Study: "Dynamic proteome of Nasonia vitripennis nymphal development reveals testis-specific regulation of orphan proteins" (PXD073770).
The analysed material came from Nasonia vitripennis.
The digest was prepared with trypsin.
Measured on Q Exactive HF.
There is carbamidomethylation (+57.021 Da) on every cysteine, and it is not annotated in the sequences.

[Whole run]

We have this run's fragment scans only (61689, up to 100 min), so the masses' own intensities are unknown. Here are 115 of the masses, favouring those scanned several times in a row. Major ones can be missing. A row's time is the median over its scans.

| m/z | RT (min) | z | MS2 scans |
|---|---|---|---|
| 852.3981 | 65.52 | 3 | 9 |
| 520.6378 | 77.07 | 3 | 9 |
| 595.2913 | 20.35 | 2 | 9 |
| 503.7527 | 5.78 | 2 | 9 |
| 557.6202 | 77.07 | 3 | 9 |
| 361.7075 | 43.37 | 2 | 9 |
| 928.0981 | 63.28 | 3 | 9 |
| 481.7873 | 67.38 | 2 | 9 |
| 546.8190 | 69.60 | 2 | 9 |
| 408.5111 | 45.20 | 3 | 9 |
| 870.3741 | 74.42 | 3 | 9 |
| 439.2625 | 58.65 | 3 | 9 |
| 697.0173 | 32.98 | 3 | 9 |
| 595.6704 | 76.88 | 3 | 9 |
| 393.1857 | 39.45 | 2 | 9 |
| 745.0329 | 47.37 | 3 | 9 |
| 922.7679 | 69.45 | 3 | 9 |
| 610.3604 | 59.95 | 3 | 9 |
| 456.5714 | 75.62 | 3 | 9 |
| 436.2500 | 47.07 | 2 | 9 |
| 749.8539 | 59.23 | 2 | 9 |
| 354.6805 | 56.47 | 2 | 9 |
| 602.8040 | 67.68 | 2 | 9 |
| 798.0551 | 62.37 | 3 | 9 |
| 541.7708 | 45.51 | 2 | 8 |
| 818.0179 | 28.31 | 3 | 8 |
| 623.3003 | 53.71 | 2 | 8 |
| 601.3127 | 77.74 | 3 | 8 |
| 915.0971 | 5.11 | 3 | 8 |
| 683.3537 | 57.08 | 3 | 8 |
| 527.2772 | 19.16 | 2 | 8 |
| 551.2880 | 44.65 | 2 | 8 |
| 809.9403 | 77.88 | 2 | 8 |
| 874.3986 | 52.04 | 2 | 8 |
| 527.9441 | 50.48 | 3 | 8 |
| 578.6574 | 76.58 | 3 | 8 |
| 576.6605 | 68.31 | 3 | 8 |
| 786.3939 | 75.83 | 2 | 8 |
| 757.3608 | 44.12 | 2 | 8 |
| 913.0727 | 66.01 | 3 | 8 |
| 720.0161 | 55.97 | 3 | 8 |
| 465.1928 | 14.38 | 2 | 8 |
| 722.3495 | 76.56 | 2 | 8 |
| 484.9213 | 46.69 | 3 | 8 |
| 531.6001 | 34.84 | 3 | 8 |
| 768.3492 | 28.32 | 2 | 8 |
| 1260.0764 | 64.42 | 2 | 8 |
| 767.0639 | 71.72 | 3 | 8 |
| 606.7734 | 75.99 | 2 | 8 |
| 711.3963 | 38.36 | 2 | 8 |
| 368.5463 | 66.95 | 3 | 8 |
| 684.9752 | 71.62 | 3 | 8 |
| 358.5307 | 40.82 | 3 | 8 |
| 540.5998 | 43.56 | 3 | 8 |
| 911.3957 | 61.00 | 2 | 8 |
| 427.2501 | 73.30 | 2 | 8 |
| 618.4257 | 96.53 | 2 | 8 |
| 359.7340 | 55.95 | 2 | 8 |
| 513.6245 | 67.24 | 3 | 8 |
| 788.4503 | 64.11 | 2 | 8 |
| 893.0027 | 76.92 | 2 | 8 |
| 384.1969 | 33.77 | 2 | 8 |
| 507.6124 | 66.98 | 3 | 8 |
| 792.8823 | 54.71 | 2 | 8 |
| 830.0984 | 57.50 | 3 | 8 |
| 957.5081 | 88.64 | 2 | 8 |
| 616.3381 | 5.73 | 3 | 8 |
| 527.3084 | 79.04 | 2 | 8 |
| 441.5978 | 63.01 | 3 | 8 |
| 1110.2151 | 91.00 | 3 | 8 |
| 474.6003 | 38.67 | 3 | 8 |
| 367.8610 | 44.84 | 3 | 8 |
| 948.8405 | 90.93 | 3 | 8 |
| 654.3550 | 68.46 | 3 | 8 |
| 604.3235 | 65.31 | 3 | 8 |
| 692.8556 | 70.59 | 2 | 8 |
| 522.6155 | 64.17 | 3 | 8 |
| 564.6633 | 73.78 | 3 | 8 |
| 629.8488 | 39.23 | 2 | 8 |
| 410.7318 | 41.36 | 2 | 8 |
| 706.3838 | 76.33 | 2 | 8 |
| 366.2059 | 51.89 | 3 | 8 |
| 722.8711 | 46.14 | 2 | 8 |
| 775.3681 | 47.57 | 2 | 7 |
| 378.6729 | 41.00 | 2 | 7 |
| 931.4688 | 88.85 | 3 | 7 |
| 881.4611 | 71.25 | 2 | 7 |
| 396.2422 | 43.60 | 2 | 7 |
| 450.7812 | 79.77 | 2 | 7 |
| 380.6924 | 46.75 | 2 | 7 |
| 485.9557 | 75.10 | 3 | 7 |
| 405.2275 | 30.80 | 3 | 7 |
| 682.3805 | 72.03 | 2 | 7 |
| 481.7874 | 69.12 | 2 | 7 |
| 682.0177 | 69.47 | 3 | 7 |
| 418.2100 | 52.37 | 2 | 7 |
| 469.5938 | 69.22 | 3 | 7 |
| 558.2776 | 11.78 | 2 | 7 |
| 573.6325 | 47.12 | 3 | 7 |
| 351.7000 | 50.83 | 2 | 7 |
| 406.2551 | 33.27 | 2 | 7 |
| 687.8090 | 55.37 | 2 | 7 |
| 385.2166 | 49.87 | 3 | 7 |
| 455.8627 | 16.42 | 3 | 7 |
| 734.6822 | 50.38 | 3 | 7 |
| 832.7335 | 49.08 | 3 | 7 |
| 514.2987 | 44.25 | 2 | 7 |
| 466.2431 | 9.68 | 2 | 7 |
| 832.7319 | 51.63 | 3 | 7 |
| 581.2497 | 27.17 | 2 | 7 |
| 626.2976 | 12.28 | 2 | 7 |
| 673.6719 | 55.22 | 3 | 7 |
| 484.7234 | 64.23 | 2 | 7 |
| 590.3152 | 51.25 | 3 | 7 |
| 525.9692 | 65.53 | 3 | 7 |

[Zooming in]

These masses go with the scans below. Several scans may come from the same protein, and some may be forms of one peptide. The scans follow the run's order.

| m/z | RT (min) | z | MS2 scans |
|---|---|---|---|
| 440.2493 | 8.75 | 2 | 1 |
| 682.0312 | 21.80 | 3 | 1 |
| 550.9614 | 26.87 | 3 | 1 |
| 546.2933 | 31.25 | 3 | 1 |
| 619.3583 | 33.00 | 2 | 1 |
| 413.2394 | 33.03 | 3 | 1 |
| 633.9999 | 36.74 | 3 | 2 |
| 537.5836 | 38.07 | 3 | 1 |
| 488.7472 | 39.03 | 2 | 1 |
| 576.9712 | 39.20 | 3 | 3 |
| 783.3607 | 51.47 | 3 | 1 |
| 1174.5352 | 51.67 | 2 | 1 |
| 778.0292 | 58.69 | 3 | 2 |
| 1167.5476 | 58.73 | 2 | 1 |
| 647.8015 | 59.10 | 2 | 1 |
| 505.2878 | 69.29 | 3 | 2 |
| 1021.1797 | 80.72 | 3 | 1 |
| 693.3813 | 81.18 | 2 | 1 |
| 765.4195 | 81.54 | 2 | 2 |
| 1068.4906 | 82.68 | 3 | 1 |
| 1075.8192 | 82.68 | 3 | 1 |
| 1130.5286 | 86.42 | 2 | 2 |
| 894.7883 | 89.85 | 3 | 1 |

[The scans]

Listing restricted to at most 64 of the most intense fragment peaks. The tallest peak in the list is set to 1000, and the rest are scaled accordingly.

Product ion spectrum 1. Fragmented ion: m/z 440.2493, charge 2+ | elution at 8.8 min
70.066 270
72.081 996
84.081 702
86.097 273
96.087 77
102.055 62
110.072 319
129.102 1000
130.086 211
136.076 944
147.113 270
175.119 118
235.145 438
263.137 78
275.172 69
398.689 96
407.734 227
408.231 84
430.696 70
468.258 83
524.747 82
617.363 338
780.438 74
Candidate: VYDKVQK (probable, 95%)
From: Glycylpeptide N-tetradecanoyltransferase (A0A7M7QFJ6)
Assignments: y1-H2O+ = 129.10; imm(V) = 72.08; imm(Y) = 136.08; imm(K-NH3) = 84.08; a2+ = 235.15; y5+ = 617.36; y1+ = 147.11; y1-NH3+ = 130.09; b2+ = 263.14; y6+ = 780.44; y2+ = 275.17

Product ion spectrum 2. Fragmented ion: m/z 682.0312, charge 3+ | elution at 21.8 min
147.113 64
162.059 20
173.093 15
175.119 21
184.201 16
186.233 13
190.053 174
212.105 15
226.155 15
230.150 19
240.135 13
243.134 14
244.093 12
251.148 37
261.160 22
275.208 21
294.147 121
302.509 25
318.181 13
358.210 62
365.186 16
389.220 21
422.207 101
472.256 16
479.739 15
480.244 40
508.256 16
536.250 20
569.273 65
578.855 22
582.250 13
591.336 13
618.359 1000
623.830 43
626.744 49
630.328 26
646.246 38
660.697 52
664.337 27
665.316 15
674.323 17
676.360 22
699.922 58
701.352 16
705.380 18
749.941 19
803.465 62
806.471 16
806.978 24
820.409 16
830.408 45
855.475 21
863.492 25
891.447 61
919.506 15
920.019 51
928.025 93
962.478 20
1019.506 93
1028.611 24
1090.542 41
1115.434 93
Candidate: (ac)-M(ox)ENNVLEKPKPSSASVKK (confident, 99%)
From: Glycylpeptide N-tetradecanoyltransferase (A0A7M7QFJ6)
Assignments: b1+ = 190.05; y17++ = 928.03; y1+ = 147.11; y8+ = 803.47; y13++ = 699.92; p-CH4SO+++ = 660.70; b5+ = 646.25; y16++ = 863.49; y10+ = 1028.61; y15++ M+1 = 806.98; p-NH3+++ = 676.36; y11++ = 578.86; y2+ = 275.21; a1+ = 162.06; y15++ = 806.47; y17-NH3++ = 919.51; b5-CH4SO+ = 582.25

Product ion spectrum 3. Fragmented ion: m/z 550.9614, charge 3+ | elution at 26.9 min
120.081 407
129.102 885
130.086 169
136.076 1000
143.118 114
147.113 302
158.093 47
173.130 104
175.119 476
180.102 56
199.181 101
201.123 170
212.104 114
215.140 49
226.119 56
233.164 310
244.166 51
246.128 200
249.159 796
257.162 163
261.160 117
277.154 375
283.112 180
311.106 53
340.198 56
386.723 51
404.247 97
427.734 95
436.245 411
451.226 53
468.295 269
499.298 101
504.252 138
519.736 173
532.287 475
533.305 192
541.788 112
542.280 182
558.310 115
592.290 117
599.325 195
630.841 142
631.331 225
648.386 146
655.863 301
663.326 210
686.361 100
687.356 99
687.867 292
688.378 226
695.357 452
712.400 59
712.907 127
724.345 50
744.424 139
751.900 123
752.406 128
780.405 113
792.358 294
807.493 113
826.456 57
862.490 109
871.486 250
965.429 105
Candidate: YLIM(ox)KDPNKPM(ox)IR (probable, 90%)
From: Eukaryotic translation initiation factor 3 subunit D (K7IM66)
Assignments: imm(Y) = 136.08; a2+ = 249.16; y1+ = 175.12; y4+ = 532.29; y7++ = 436.25; b2+ = 277.15; y11-CH4SO++ = 655.86; y11++ = 687.87; y4-CH4SO+ = 468.30; y7+ = 871.49; y10++ = 631.33; y10-CH4SO++ = 599.33; int. IM(ox)KD = 504.25; a6+ = 752.41; b6+ = 780.41; y7-CH4SO++ = 404.25; y7-NH3++ = 427.73; int. PNK = 340.20; y1-NH3+ = 158.09

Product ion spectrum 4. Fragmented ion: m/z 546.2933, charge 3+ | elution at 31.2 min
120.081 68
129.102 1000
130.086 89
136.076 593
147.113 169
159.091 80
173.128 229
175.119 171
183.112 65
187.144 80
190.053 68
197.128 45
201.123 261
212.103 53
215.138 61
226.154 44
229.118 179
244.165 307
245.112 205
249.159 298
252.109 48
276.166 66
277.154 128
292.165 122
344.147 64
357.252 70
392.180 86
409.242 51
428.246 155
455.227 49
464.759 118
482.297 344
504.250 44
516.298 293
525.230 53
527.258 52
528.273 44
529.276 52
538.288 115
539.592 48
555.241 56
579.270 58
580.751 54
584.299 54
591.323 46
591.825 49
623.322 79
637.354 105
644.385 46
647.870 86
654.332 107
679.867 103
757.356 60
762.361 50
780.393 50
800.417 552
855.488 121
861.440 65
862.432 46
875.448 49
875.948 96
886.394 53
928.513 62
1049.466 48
Candidate: YLIM(ox)KDPNKPMIR via the M+2 peak (probable, 90%)
From: Eukaryotic translation initiation factor 3 subunit D (K7IM66)
Assignments: imm(Y) = 136.08; a2+ = 249.16; y4+ = 516.30; y1+ = 175.12; y7++ = 428.25; b2+ = 277.15; y7+ = 855.49; y11++ = 679.87; y11-CH4SO++ = 647.87; y10++ = 623.32; b6+ = 780.39; int. KDPN = 455.23; y10-CH4SO++ M+1 = 591.83; y10-CH4SO++ = 591.32; y5+ = 644.39; int. IM(ox)KD = 504.25

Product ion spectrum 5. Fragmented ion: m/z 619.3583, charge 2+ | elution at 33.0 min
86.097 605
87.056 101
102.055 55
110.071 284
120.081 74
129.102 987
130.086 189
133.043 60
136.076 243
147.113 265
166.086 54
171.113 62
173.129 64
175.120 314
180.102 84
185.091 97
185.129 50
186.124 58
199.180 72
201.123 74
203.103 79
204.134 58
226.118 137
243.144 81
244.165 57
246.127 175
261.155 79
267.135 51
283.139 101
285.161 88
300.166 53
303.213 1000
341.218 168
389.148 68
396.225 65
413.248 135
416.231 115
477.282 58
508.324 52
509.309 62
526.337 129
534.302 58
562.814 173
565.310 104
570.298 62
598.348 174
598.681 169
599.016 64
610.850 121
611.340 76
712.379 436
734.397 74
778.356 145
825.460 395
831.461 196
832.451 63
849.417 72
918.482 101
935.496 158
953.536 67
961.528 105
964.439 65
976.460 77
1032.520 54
Candidate: IGNKLFFDKR (confident, 99%)
From: Eukaryotic translation initiation factor 3 subunit D (K7IM66)
Assignments: y2+ = 303.21; imm(L/I) = 86.10; y5+ = 712.38; y6+ = 825.46; y1+ = 175.12; y9++ = 562.81; b8+ = 935.50; b4+ = 413.25; b5+ = 526.34; p-NH3++ = 610.85; y4+ = 565.31; b8-NH3+ = 918.48; imm(N) = 87.06; int. NK = 243.14; imm(F) = 120.08; b4-NH3+ = 396.23; b2+ = 171.11; b5-NH3+ = 509.31; y7++ = 477.28; y8++ = 534.30; int. GNK = 300.17; b5-H2O+ = 508.32

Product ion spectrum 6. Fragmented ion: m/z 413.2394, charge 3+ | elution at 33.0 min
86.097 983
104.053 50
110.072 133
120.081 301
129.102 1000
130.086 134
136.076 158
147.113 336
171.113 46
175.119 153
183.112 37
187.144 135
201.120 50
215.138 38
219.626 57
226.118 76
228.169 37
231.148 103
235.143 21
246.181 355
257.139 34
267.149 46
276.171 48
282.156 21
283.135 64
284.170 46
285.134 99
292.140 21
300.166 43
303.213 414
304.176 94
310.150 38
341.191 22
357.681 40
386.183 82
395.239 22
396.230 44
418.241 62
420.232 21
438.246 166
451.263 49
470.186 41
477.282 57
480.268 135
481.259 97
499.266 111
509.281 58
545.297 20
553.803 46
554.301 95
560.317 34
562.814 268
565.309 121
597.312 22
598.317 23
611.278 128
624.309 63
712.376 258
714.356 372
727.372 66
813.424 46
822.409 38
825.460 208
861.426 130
The same neutral mass as scan 5, at another charge and at about the same time. The peaks in common include scan 5's b2+, y1+, y2+, y4+, y5+, y6+, y7++ and y9++.
Candidate: IGNKLFFDKR (confident, 99%)
From: Eukaryotic translation initiation factor 3 subunit D (K7IM66)
Assignments: imm(L/I) = 86.10; y2+ = 303.21; imm(F) = 120.08; y9++ = 562.81; y5+ = 712.38; y6+ = 825.46; y1+ = 175.12; y4+ = 565.31; y9-NH3++ = 554.30; y3+ = 418.24; y7++ = 477.28; b2+ = 171.11; y9-H2O++ = 553.80; int. GNK = 300.17; b4-H2O+ = 395.24

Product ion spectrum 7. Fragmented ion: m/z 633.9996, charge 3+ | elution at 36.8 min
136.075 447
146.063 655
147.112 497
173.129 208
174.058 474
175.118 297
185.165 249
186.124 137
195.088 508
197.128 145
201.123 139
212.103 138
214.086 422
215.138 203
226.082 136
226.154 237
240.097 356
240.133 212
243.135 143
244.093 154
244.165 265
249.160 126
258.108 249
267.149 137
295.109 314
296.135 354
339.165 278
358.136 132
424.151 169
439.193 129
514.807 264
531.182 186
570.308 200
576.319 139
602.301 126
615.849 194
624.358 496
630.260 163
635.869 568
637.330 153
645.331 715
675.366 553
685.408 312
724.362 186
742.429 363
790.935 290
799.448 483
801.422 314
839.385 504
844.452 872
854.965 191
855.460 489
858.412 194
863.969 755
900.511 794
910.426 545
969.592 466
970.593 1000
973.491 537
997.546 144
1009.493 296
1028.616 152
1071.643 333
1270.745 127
Candidate: (ac)-MENNVLEKPKPSSASVK (confident, 99%)
From: Glycylpeptide N-tetradecanoyltransferase (A0A7M7QFJ6)
Assignments: y9+ = 900.51; y16++ = 863.97; a1+ = 146.06; y12++ = 635.87; y7+ = 675.37; y1+ = 147.11; y16-NH3++ = 855.46; y15++ = 799.45; b1+ = 174.06; y14++ = 742.43; y13++ = 685.41; y15-NH3++ = 790.94; y10++ = 514.81; y16-H2O++ = 854.97; b4+ = 531.18; b5+ = 630.26; y10+ = 1028.62; y16+++ = 576.32; int. ENN = 358.14; y12+ = 1270.75

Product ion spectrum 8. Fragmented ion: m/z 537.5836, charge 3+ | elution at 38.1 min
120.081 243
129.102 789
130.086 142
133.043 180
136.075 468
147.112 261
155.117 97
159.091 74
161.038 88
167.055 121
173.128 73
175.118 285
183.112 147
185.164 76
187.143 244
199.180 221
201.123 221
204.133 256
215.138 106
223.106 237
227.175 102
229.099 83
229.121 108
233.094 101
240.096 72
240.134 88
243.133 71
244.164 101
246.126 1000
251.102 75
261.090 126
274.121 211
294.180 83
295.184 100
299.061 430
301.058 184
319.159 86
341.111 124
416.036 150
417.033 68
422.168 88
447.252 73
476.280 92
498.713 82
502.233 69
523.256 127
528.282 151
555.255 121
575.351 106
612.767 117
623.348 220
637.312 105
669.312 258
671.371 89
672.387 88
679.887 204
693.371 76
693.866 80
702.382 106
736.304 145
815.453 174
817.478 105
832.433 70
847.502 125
Candidate: CIIDICM(ox)NQKDGK (confident, 99%)
From: Eukaryotic translation initiation factor 3 subunit D (K7IM66)
Assignments: a2+ = 246.13; y1-H2O+ = 129.10; y1+ = 147.11; y11++ = 669.31; y2+ = 204.13; b2+ = 274.12; a1+ = 133.04; y1-NH3+ = 130.09; y9-CH4SO++ = 523.26; y9++ = 555.26; y10++ = 612.77; y11-CH4SO++ = 637.31; y3+ = 319.16; y8++ = 498.71; y4+ = 447.25; b4+ = 502.23

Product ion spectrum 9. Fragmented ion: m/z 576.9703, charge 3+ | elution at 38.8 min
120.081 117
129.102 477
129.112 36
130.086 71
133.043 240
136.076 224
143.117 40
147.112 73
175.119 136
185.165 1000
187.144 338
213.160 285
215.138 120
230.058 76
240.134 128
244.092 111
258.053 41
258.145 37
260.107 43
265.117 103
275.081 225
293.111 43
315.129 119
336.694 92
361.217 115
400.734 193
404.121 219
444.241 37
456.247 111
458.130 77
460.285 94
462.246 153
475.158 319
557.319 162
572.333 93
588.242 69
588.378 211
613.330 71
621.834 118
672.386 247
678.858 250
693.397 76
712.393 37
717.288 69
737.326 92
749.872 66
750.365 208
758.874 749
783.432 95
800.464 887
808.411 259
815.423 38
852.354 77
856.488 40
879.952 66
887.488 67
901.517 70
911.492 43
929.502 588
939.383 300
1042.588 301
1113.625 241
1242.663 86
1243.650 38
Candidate: IVCNEAIEPDKVSVR (confident, 99%)
From: Glycylpeptide N-tetradecanoyltransferase (A0A7M7QFJ6)
Assignments: a2+ = 185.17; y7+ = 800.46; y13++ = 758.87; y8+ = 929.50; int. CNEA = 475.16; y9+ = 1042.59; b2+ = 213.16; y14++ = 808.41; y12++ = 678.86; y10+ = 1113.63; imm(C(cam)) = 133.04; int. CN = 275.08; int. CNE = 404.12; y5+ = 588.38; y13-NH3++ = 750.37; y7++ = 400.73; y10++ = 557.32; y1+ = 175.12; int. NEA = 315.13; y11++ = 621.83; y3+ = 361.22; y8-H2O++ = 456.25; int. NE = 244.09; y7-NH3+ = 783.43; y4+ = 460.29; y11+ = 1242.66; y11-NH3++ = 613.33; y13-H2O++ = 749.87; int. VC = 260.11; y8-H2O+ = 911.49; imm(R) = 129.11

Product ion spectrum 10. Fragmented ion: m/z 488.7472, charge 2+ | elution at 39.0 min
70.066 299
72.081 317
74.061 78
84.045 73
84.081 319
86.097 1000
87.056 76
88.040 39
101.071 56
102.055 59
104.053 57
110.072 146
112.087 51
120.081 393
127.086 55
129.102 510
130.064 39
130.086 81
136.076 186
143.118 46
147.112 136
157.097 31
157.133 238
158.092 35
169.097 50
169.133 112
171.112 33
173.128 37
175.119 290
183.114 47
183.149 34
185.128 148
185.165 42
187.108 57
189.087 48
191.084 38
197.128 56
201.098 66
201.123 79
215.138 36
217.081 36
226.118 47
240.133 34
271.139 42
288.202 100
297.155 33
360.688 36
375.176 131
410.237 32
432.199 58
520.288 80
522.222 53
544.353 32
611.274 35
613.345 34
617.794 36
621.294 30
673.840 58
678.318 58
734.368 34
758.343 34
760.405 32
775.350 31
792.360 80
Candidate: LANGVEW(diox)R (likely, 75%)
From: Eukaryotic translation initiation factor 3 subunit D (K7IM66), if the peptide is right
Assignments: imm(L/I) = 86.10; imm(V) = 72.08; y1+ = 175.12; a2+ = 157.13; b2+ = 185.13; y2-H2O+ = 375.18; y6+ = 792.36; imm(N) = 87.06; imm(E-H2O) = 84.05; imm(E) = 102.06; y7++ = 432.20; y5+ = 678.32; y3+ = 522.22; imm(R-NH3) = 112.09; int. NGV = 271.14; y1-NH3+ = 158.09; y6-NH3+ = 775.35; y4+ = 621.29

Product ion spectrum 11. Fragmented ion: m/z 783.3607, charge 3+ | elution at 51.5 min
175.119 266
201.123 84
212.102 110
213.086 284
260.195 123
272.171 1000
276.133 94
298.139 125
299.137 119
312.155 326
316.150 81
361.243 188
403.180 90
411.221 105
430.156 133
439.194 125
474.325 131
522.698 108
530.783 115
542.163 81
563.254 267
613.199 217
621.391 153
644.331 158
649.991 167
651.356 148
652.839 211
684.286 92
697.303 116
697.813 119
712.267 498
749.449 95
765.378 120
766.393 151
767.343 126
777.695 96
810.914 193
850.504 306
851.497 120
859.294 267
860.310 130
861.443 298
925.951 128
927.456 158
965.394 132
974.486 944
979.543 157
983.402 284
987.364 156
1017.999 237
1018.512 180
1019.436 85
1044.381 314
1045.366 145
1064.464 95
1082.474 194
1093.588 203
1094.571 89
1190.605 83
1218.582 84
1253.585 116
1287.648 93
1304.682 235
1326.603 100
Candidate: CEHDAVM(ox)QGPNNETQFLTIK (confident, 99%)
From: Eukaryotic translation initiation factor 3 subunit D (K7IM66)
Assignments: b6+ = 712.27; b9+ = 1044.38; y7+ = 850.50; b7+ = 859.29; y11+ = 1304.68; b5+ = 613.20; y11++ = 652.84; y9+ = 1093.59; y3+ = 361.24; y11-NH3++ = 644.33; y8+ = 979.54; b8+ = 987.36; y5+ = 621.39; b7++ = 430.16; y4+ = 474.33; y2+ = 260.20; b9++ = 522.70; y6+ = 749.45; y11-NH3+ = 1287.65; int. PNNETQ = 684.29; y10-NH3+ = 1190.61; b4+ = 542.16

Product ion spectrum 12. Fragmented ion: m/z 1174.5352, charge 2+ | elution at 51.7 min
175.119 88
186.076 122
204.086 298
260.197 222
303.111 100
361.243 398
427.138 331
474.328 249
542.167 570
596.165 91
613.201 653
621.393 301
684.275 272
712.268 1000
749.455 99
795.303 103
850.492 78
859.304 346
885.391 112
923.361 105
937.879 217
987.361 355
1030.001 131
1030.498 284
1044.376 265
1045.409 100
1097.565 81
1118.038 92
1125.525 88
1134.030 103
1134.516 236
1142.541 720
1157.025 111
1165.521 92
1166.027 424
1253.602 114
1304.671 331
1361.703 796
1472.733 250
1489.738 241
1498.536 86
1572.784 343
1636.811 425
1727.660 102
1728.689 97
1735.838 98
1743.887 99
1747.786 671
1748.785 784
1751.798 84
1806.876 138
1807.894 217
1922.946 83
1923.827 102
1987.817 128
Same neutral mass as scan 11, in a different charge state and at about the same time. Recurring here: that scan's b9+, y2+, y3+, y4+, y5+, y6+, y7+ and y11+.
Candidate: CEHDAVM(ox)QGPNNETQFLTIK (confident, 99%)
From: Eukaryotic translation initiation factor 3 subunit D (K7IM66)
Assignments: b6+ = 712.27; y12+ = 1361.70; b5+ = 613.20; b4+ = 542.17; y14+ = 1636.81; p-NH3++ = 1166.03; y3+ = 361.24; b8+ = 987.36; b7+ = 859.30; y11+ = 1304.67; b3+ = 427.14; y5+ = 621.39; y18++ M+1 = 1030.50; a6+ = 684.28; b9+ = 1044.38; y13-NH3+ = 1472.73; y4+ = 474.33; y13+ = 1489.74; y2+ = 260.20; y16+ M+1 = 1807.89; b16++ = 937.88; y16+ = 1806.88; y18++ = 1030.00; b17+ = 1987.82; b8-CH4SO+ = 923.36; b7-CH4SO+ = 795.30; b15+ = 1727.66; b17-CH4SO+ = 1923.83; y6+ = 749.46; y15+ = 1735.84; p-H2O++ = 1165.52; y7+ = 850.49

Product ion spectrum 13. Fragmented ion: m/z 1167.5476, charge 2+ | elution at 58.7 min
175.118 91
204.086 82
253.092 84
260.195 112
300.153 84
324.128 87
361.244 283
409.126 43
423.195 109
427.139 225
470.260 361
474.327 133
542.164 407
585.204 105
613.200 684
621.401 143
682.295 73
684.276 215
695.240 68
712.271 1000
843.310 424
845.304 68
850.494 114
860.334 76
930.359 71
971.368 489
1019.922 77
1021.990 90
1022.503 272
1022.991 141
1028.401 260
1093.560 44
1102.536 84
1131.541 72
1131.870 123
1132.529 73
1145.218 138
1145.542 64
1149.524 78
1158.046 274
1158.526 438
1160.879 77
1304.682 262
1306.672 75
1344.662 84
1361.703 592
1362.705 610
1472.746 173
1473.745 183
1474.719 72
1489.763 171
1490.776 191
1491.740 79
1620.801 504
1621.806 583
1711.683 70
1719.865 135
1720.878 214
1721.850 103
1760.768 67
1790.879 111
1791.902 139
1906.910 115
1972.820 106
Candidate: CEHDAVMQGPNNETQFLTIK via the M+2 peak (confident, 99%)
From: Eukaryotic translation initiation factor 3 subunit D (K7IM66)
Assignments: b6+ = 712.27; b5+ = 613.20; y12+ M+1 = 1362.71; y12+ = 1361.70; y14+ M+1 = 1621.81; y14+ = 1620.80; b8+ = 971.37; b7+ = 843.31; b4+ = 542.16; y3+ = 361.24; y11+ = 1304.68; b9+ = 1028.40; b3+ = 427.14; a6+ = 684.28; y15+ M+1 = 1720.88; y13+ M+1 = 1490.78; y13-NH3+ M+1 = 1473.75; y13-NH3+ = 1472.75; y13+ = 1489.76; y5+ = 621.40; y15+ = 1719.87; y4+ = 474.33; y7+ = 850.49; y2+ = 260.20; int. HDAV = 423.20; a5+ = 585.20; y18++ = 1021.99; int. HDA = 324.13; y12-NH3+ = 1344.66; int. HD = 253.09; b15+ = 1711.68; b3-H2O+ = 409.13

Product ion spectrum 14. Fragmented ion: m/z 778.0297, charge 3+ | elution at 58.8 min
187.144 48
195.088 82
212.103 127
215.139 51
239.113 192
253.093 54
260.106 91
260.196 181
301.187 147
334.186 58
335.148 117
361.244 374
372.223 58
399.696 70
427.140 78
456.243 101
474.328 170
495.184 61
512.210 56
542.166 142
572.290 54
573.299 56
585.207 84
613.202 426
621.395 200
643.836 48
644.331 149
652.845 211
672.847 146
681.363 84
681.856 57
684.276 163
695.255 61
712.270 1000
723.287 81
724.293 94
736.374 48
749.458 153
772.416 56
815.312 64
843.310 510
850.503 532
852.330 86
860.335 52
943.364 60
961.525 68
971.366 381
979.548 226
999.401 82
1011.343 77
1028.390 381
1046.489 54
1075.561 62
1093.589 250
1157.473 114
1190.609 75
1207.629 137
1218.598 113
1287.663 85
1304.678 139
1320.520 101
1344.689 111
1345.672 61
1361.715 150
Relative to scan 12, this peptide measures about 15.99 Da lighter. Shared peaks include scan 12's y2+, y3+, y4+, y5+, y6+, y7+, y11+ and y12+. Moved by the same mass: that scan's b7+ to 843.31, b8+ to 971.37, b9+ to 1028.39.
Candidate: CEHDAVMQGPNNETQFLTIK (confident, 99%)
From: Eukaryotic translation initiation factor 3 subunit D (K7IM66)
Assignments: b6+ = 712.27; y7+ = 850.50; b7+ = 843.31; b5+ = 613.20; b9+ = 1028.39; b8+ = 971.37; y3+ = 361.24; y9+ = 1093.59; y8+ = 979.55; y11++ = 652.85; y5+ = 621.40; y2+ = 260.20; y4+ = 474.33; a6+ = 684.28; y6+ = 749.46; y12+ = 1361.72; y11-NH3++ = 644.33; y12-NH3++ = 672.85; b4+ = 542.17; y11+ = 1304.68; y10+ = 1207.63; int. PN = 212.10; y12-NH3+ = 1344.69; int. MQ = 260.11; y11-NH3+ = 1287.66; a5+ = 585.21; b3+ = 427.14; y10-NH3+ = 1190.61; y8-H2O+ = 961.53; a7+ = 815.31; int. HD = 253.09; int. LT = 215.14; y11-H2O++ = 643.84; y13-H2O++ = 736.37; int. LT-CO = 187.14

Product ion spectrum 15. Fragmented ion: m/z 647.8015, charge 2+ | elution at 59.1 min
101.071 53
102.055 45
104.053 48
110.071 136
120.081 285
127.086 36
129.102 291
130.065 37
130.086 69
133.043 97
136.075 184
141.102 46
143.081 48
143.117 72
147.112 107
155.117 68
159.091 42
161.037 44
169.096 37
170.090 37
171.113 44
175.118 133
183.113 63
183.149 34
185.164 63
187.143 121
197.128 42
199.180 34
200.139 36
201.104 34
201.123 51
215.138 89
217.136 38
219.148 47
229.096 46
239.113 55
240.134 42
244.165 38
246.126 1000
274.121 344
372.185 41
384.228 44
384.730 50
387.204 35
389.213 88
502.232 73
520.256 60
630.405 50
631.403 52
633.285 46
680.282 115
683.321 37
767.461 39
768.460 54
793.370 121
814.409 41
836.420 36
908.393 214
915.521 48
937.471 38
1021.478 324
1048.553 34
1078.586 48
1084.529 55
Relative to scan 8, this peptide measures about 316.14 Da lighter. Recurring here: that scan's b2+, b4+ and y1+.
Candidate: CIIDICMNQK (confident, 99%)
From: Eukaryotic translation initiation factor 3 subunit D (K7IM66)
Assignments: a2+ = 246.13; b2+ = 274.12; y8+ = 1021.48; y1-H2O+ = 129.10; y7+ = 908.39; y6+ = 793.37; y5+ = 680.28; y1+ = 147.11; a1+ = 133.04; y3+ = 389.21; b4+ = 502.23; y1-NH3+ = 130.09; y4+ = 520.26; imm(Q) = 101.07; imm(M) = 104.05; y3-NH3+ = 372.19; b3+ = 387.20

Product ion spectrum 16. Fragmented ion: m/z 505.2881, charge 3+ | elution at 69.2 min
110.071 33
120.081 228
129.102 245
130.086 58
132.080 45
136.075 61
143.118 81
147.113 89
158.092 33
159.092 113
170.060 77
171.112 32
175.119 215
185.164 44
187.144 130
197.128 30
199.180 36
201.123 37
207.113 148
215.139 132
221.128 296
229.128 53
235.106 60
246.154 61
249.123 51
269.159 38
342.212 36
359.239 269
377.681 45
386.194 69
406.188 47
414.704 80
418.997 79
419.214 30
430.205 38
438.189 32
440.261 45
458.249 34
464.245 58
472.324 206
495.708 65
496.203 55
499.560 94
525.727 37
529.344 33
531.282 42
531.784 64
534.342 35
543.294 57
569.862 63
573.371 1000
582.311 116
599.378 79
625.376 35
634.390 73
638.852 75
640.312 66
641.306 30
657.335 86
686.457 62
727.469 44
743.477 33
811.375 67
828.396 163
Candidate: KWDLNNGITLIAR (confident, 99%)
From: Eukaryotic translation initiation factor 3 subunit D (K7IM66)
Assignments: y5+ = 573.37; y3+ = 359.24; y1+ = 175.12; y4+ = 472.32; b7+ = 828.40; int. IT = 215.14; int. IT-CO = 187.14; imm(W) = 159.09; b5+ = 657.34; int. GI-CO = 143.12; b7++ = 414.70; b6++ = 386.19; b7-NH3+ = 811.38; b5-NH3+ = 640.31; y6+ = 686.46; y2+ = 246.15; b4+ = 543.29; y2-NH3+ = 229.13; b7-NH3++ = 406.19; b6-NH3++ = 377.68; b3+ = 430.21; y3-NH3+ = 342.21; b2++ = 158.09; y7+ = 743.48; int. GI = 171.11; int. IT-H2O = 197.13

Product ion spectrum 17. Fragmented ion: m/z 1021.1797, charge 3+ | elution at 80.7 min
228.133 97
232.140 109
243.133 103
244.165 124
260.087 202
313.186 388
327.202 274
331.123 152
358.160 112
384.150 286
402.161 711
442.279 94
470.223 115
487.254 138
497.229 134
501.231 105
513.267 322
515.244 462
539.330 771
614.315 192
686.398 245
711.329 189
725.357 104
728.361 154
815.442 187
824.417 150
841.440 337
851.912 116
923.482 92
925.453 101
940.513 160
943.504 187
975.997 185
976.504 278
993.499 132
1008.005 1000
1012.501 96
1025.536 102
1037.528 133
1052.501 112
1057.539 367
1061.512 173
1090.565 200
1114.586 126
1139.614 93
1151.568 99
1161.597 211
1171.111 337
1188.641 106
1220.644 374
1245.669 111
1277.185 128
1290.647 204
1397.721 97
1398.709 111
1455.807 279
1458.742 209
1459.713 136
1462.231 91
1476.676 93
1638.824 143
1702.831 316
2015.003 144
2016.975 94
Candidate: no confident match

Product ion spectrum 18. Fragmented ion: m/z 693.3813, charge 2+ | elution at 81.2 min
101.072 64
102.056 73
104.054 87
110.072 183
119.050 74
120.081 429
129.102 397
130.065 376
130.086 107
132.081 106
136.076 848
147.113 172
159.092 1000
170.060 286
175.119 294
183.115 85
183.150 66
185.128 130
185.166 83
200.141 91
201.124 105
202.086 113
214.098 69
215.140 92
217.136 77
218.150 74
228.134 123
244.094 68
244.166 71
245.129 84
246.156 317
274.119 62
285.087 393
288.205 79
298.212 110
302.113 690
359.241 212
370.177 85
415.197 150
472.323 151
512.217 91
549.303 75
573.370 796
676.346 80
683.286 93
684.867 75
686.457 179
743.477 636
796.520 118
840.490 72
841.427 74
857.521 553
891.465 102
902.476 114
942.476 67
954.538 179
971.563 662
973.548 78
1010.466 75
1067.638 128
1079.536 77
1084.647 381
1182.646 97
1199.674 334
Against scan 16, the neutral mass is about 128.09 Da lighter. Recurring here: scan 16's y1+, y2+, y3+, y4+, y5+, y6+ and y7+. Moved by the same mass: scan 16's b3+ to 302.11 (b2+ here), b4+ to 415.20 (b3+ here).
Candidate: WDLNNGITLIAR (confident, 99%)
From: Eukaryotic translation initiation factor 3 subunit D (K7IM66)
Assignments: imm(W) = 159.09; y5+ = 573.37; b2+ = 302.11; y9+ = 971.56; y7+ = 743.48; y8+ = 857.52; y10+ = 1084.65; y11+ = 1199.67; y2+ = 246.16; y1+ = 175.12; y3+ = 359.24; y6+ = 686.46; y9-NH3+ = 954.54; y4+ = 472.32; b3+ = 415.20; int. IA = 185.13; int. LN = 228.13; int. LIA = 298.21; y11-NH3+ = 1182.65; int. IT = 215.14; b4-NH3+ = 512.22; int. LN-CO = 200.14; p-NH3++ = 684.87; y8-NH3+ = 840.49; a2+ = 274.12

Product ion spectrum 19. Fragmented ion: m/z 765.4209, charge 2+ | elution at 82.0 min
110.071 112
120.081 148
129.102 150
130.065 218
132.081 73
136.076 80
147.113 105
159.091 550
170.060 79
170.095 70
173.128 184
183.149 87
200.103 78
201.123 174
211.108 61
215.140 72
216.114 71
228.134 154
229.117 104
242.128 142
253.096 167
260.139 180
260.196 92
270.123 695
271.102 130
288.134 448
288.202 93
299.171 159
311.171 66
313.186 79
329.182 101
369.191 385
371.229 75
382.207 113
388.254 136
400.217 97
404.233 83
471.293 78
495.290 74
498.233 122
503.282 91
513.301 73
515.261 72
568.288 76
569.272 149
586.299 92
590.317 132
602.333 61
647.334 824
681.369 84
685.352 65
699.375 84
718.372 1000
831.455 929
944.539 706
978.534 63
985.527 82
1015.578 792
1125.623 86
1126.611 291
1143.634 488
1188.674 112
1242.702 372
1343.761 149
Candidate: WTVQALLAGSDQLK (confident, 99%)
From: Eukaryotic translation initiation factor 3 subunit D (K7IM66)
Assignments: y7+ = 718.37; y8+ = 831.46; y6+ = 647.33; y10+ = 1015.58; y9+ = 944.54; b2-H2O+ = 270.12; imm(W) = 159.09; y11+ = 1143.63; b2+ = 288.13; b3-H2O+ = 369.19; y12+ = 1242.70; y11-NH3+ = 1126.61; int. TV-CO = 173.13; a2+ = 260.14; int. TV = 201.12; int. VQA = 299.17; int. VQ = 228.13; y1-H2O+ = 129.10; y13+ = 1343.76; b5-NH3+ = 569.27; y3+ = 388.25; y5+ = 590.32; b4-NH3+ = 498.23; y1+ = 147.11; int. TVQ = 329.18; int. TVQA = 400.22; y2+ = 260.20; b5+ = 586.30; y4+ = 503.28; y11-H2O+ = 1125.62; b6+ = 699.38; b6-H2O+ = 681.37; int. QAL = 313.19; int. QA = 200.10; b5-H2O+ = 568.29; y3-NH3+ = 371.23; b4+ = 515.26; int. TVQ-H2O = 311.17

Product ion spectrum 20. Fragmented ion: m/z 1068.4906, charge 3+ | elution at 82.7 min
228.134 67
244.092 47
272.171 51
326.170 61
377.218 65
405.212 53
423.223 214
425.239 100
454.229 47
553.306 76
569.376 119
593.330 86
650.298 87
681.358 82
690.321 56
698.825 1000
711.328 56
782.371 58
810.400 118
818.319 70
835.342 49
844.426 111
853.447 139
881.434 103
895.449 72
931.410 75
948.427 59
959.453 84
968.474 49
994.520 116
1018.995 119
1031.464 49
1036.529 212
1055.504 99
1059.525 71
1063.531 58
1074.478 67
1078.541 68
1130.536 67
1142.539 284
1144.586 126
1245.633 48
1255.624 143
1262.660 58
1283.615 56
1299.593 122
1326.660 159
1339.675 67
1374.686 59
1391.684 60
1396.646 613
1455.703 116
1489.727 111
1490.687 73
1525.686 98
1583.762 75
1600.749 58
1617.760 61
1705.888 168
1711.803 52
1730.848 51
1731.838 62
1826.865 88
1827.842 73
Candidate: DNTEFDLLTVNETSVEPPQDDGNSLNSPR (probable, 90%)
From: Eukaryotic translation initiation factor 3 subunit D (K7IM66)
Assignments: y13++ = 698.83; y13+ = 1396.65; y12+ = 1299.59; y8+ = 844.43; y14+ = 1525.69; y12++ = 650.30; y9+ = 959.45; b8-NH3+ = 931.41; b7-NH3+ = 818.32; y10+ = 1074.48; b10-H2O+ = 1130.54; int. VEP = 326.17; b8+ = 948.43; y16+ = 1711.80; y2+ = 272.17; b7+ = 835.34; b9-H2O+ = 1031.46
Probable second peptide in the scan: VPIDQQEALSSDLM(ox)GIFEK (2+), giving y3+ = 423.22; b4+ = 425.24; y5+ = 593.33; b6+ = 681.36; b7+ = 810.40; y7+ = 853.45; b8+ = 881.43; y8+ = 968.47; b9+ = 994.52; y9+ = 1055.50; y10+ = 1142.54; y11+ = 1255.62; b12+ = 1283.62; y12+ = 1326.66; y13+ = 1455.70; y14+ = 1583.76; b15+ = 1600.75

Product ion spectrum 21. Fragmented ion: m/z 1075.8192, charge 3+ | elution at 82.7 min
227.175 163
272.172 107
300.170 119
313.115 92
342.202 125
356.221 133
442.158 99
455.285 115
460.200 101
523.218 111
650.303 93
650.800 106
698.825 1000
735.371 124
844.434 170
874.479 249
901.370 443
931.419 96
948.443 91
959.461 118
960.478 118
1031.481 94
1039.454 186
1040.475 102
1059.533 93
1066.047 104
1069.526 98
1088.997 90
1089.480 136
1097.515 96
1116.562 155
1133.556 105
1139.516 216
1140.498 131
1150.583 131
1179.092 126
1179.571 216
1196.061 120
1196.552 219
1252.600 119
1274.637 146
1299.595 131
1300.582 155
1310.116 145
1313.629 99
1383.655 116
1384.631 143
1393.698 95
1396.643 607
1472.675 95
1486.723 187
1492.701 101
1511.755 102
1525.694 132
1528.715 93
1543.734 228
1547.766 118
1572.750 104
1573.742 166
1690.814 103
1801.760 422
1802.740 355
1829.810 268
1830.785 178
Candidate: DNTEFDLLTVNETSVEPPQDDGNSLNSPR, carrying a sodium ion in place of a proton (+21.982 Da) at an undetermined site (possible, 40%)
From: Eukaryotic translation initiation factor 3 subunit D (K7IM66), if the peptide is right
Assignments: y13++ = 698.83; y13+ = 1396.64; b16+ = 1829.81; y21++ = 1139.52; y19++ = 1039.45; y8+ = 844.43; y24++ = 1310.12; y14+ = 1525.69; y12+ = 1299.60; int. DLL = 342.20; y22++ = 1196.06; y23++ = 1252.60; y9+ = 959.46; y25++ = 1383.66; y2+ = 272.17; y12++ M+1 = 650.80; b4-H2O+ = 442.16; b8-NH3+ = 931.42; b9-H2O+ = 1031.48; y12++ = 650.30; b3-H2O+ = 313.12; b8+ = 948.44; y20++ = 1089.00

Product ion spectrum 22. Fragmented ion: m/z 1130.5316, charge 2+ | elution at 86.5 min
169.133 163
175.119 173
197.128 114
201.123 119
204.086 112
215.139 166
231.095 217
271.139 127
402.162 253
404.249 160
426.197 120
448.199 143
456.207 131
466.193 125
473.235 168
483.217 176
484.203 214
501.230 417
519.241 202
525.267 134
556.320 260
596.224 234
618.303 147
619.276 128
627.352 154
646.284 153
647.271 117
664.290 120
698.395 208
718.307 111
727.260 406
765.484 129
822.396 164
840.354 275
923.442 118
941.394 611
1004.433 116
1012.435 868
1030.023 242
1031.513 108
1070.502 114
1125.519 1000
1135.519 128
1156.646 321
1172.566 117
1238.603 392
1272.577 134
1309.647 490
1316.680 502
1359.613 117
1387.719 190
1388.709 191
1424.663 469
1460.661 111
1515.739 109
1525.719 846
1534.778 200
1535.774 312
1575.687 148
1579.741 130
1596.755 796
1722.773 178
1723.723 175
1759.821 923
Candidate: TEGNVYATDAILATIMCCTR (probable, 90%)
From: Eukaryotic translation initiation factor 3 subunit D (K7IM66)
Assignments: y9+ = 1125.52; y15+ = 1759.82; y8+ = 1012.44; y13+ = 1525.72; y14+ = 1596.76; y7+ = 941.39; y11+ = 1309.65; y12+ = 1424.66; b5+ = 501.23; y5+ = 727.26; y10+ = 1238.60; y6+ = 840.35; b4+ = 402.16; y4+ = 596.22; b2+ = 231.10; b5-NH3+ = 484.20; b5-H2O+ = 483.22; y1+ = 175.12; a5+ = 473.24; int. TI = 215.14; b6-H2O+ = 646.28; y14-NH3+ = 1579.74; b11+ = 1135.52; int. GNV = 271.14; b6+ = 664.29; b6-NH3+ = 647.27; b10-H2O+ = 1004.43; int. TI-H2O = 197.13; b7-NH3+ = 718.31; b15-H2O+ = 1515.74

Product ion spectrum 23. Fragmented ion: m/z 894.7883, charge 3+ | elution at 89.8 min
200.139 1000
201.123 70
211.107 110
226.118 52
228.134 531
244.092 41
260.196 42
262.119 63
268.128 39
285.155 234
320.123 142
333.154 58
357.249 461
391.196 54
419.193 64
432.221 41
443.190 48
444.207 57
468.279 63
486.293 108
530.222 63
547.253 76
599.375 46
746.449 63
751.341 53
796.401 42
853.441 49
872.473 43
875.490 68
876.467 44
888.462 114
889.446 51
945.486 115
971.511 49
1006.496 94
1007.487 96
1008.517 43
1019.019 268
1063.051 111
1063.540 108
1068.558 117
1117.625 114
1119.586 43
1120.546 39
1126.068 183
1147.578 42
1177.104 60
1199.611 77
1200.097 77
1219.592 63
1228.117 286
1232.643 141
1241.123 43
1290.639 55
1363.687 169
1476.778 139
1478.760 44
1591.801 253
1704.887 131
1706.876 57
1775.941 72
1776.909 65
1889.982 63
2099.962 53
Candidate: NLGFDVFNALDLMDNKEFLEPLK (confident, 99%)
From: Glycylpeptide N-tetradecanoyltransferase (A0A7M7QFJ6)
Assignments: a2+ = 200.14; b2+ = 228.13; y3+ = 357.25; y21++ = 1228.12; y17++ = 1019.02; y13+ = 1591.80; b3+ = 285.16; y19++ = 1126.07; y11+ = 1363.69; int. GFD = 320.12; y10+ = 1232.64; y12+ = 1476.78; y14+ = 1704.89; y18++ = 1068.56; y16++ = 945.49; y15++ = 888.46; y9+ = 1117.63; b2-NH3+ = 211.11; y4+ = 486.29; y20++ = 1199.61; b5+ = 547.25; y15+ = 1775.94; y7+ = 875.49; int. GFDV = 419.19; y6+ = 746.45; b5-NH3+ = 530.22; int. FN = 262.12; y16+ = 1889.98; y21-NH3++ = 1219.59; y4-H2O+ = 468.28; int. FNA = 333.15; y5+ = 599.38; y2+ = 260.20; y13++ = 796.40; b4+ = 432.22; b3-NH3+ = 268.13

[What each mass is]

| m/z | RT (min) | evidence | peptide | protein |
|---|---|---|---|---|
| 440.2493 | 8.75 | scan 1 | VYDKVQK | Glycylpeptide N-tetradecanoyltransferase (A0A7M7QFJ6) |
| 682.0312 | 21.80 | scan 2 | (ac)-M(ox)ENNVLEKPKPSSASVKK | Glycylpeptide N-tetradecanoyltransferase (A0A7M7QFJ6) |
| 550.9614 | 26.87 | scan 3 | YLIM(ox)KDPNKPM(ox)IR | Eukaryotic translation initiation factor 3 subunit D (K7IM66) |
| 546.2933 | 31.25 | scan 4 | YLIM(ox)KDPNKPMIR via the M+2 peak | Eukaryotic translation initiation factor 3 subunit D (K7IM66) |
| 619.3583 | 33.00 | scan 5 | IGNKLFFDKR | Eukaryotic translation initiation factor 3 subunit D (K7IM66) |
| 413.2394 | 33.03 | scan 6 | IGNKLFFDKR | Eukaryotic translation initiation factor 3 subunit D (K7IM66) |
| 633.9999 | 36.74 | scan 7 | (ac)-MENNVLEKPKPSSASVK | Glycylpeptide N-tetradecanoyltransferase (A0A7M7QFJ6) |
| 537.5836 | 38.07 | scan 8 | CIIDICM(ox)NQKDGK | Eukaryotic translation initiation factor 3 subunit D (K7IM66) |
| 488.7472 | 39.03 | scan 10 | LANGVEW(diox)R (uncertain) | Eukaryotic translation initiation factor 3 subunit D (K7IM66), if the peptide is right |
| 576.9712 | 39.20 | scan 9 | IVCNEAIEPDKVSVR | Glycylpeptide N-tetradecanoyltransferase (A0A7M7QFJ6) |
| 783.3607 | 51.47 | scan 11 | CEHDAVM(ox)QGPNNETQFLTIK | Eukaryotic translation initiation factor 3 subunit D (K7IM66) |
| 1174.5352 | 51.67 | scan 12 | CEHDAVM(ox)QGPNNETQFLTIK | Eukaryotic translation initiation factor 3 subunit D (K7IM66) |
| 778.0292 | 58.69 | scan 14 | CEHDAVMQGPNNETQFLTIK | Eukaryotic translation initiation factor 3 subunit D (K7IM66) |
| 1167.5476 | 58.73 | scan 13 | CEHDAVMQGPNNETQFLTIK via the M+2 peak | Eukaryotic translation initiation factor 3 subunit D (K7IM66) |
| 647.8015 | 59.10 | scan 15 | CIIDICMNQK | Eukaryotic translation initiation factor 3 subunit D (K7IM66) |
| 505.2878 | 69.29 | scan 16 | KWDLNNGITLIAR | Eukaryotic translation initiation factor 3 subunit D (K7IM66) |
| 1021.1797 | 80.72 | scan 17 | unlabelled | - |
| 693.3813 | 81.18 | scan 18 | WDLNNGITLIAR | Eukaryotic translation initiation factor 3 subunit D (K7IM66) |
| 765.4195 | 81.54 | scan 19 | WTVQALLAGSDQLK | Eukaryotic translation initiation factor 3 subunit D (K7IM66) |
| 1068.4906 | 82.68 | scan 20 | DNTEFDLLTVNETSVEPPQDDGNSLNSPR | Eukaryotic translation initiation factor 3 subunit D (K7IM66) |
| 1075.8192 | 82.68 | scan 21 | DNTEFDLLTVNETSVEPPQDDGNSLNSPR + a sodium ion in place of a proton (+21.982 Da) (site open) (only a guess) | Eukaryotic translation initiation factor 3 subunit D (K7IM66), if the peptide is right |
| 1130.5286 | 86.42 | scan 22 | TEGNVYATDAILATIMCCTR | Eukaryotic translation initiation factor 3 subunit D (K7IM66) |
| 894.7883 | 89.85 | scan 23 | NLGFDVFNALDLMDNKEFLEPLK | Glycylpeptide N-tetradecanoyltransferase (A0A7M7QFJ6) |

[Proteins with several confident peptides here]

- Scans 1, 2, 7, 9 and 23: 5 peptides of Glycylpeptide N-tetradecanoyltransferase (A0A7M7QFJ6). These scans cover residues 1-18, 128-142, 231-237 and 441-463 of its 493 residues.
- Scans 3, 4, 5, 6, 8, 11, 12, 13, 14, 15, 16, 18, 19, 20 and 22: 10 peptides of Eukaryotic translation initiation factor 3 subunit D (K7IM66). These scans cover residues 252-271, 283-321, 372-404, 445-458 and 503-528 of its 558 residues. Scans 10 and 21 may belong here too.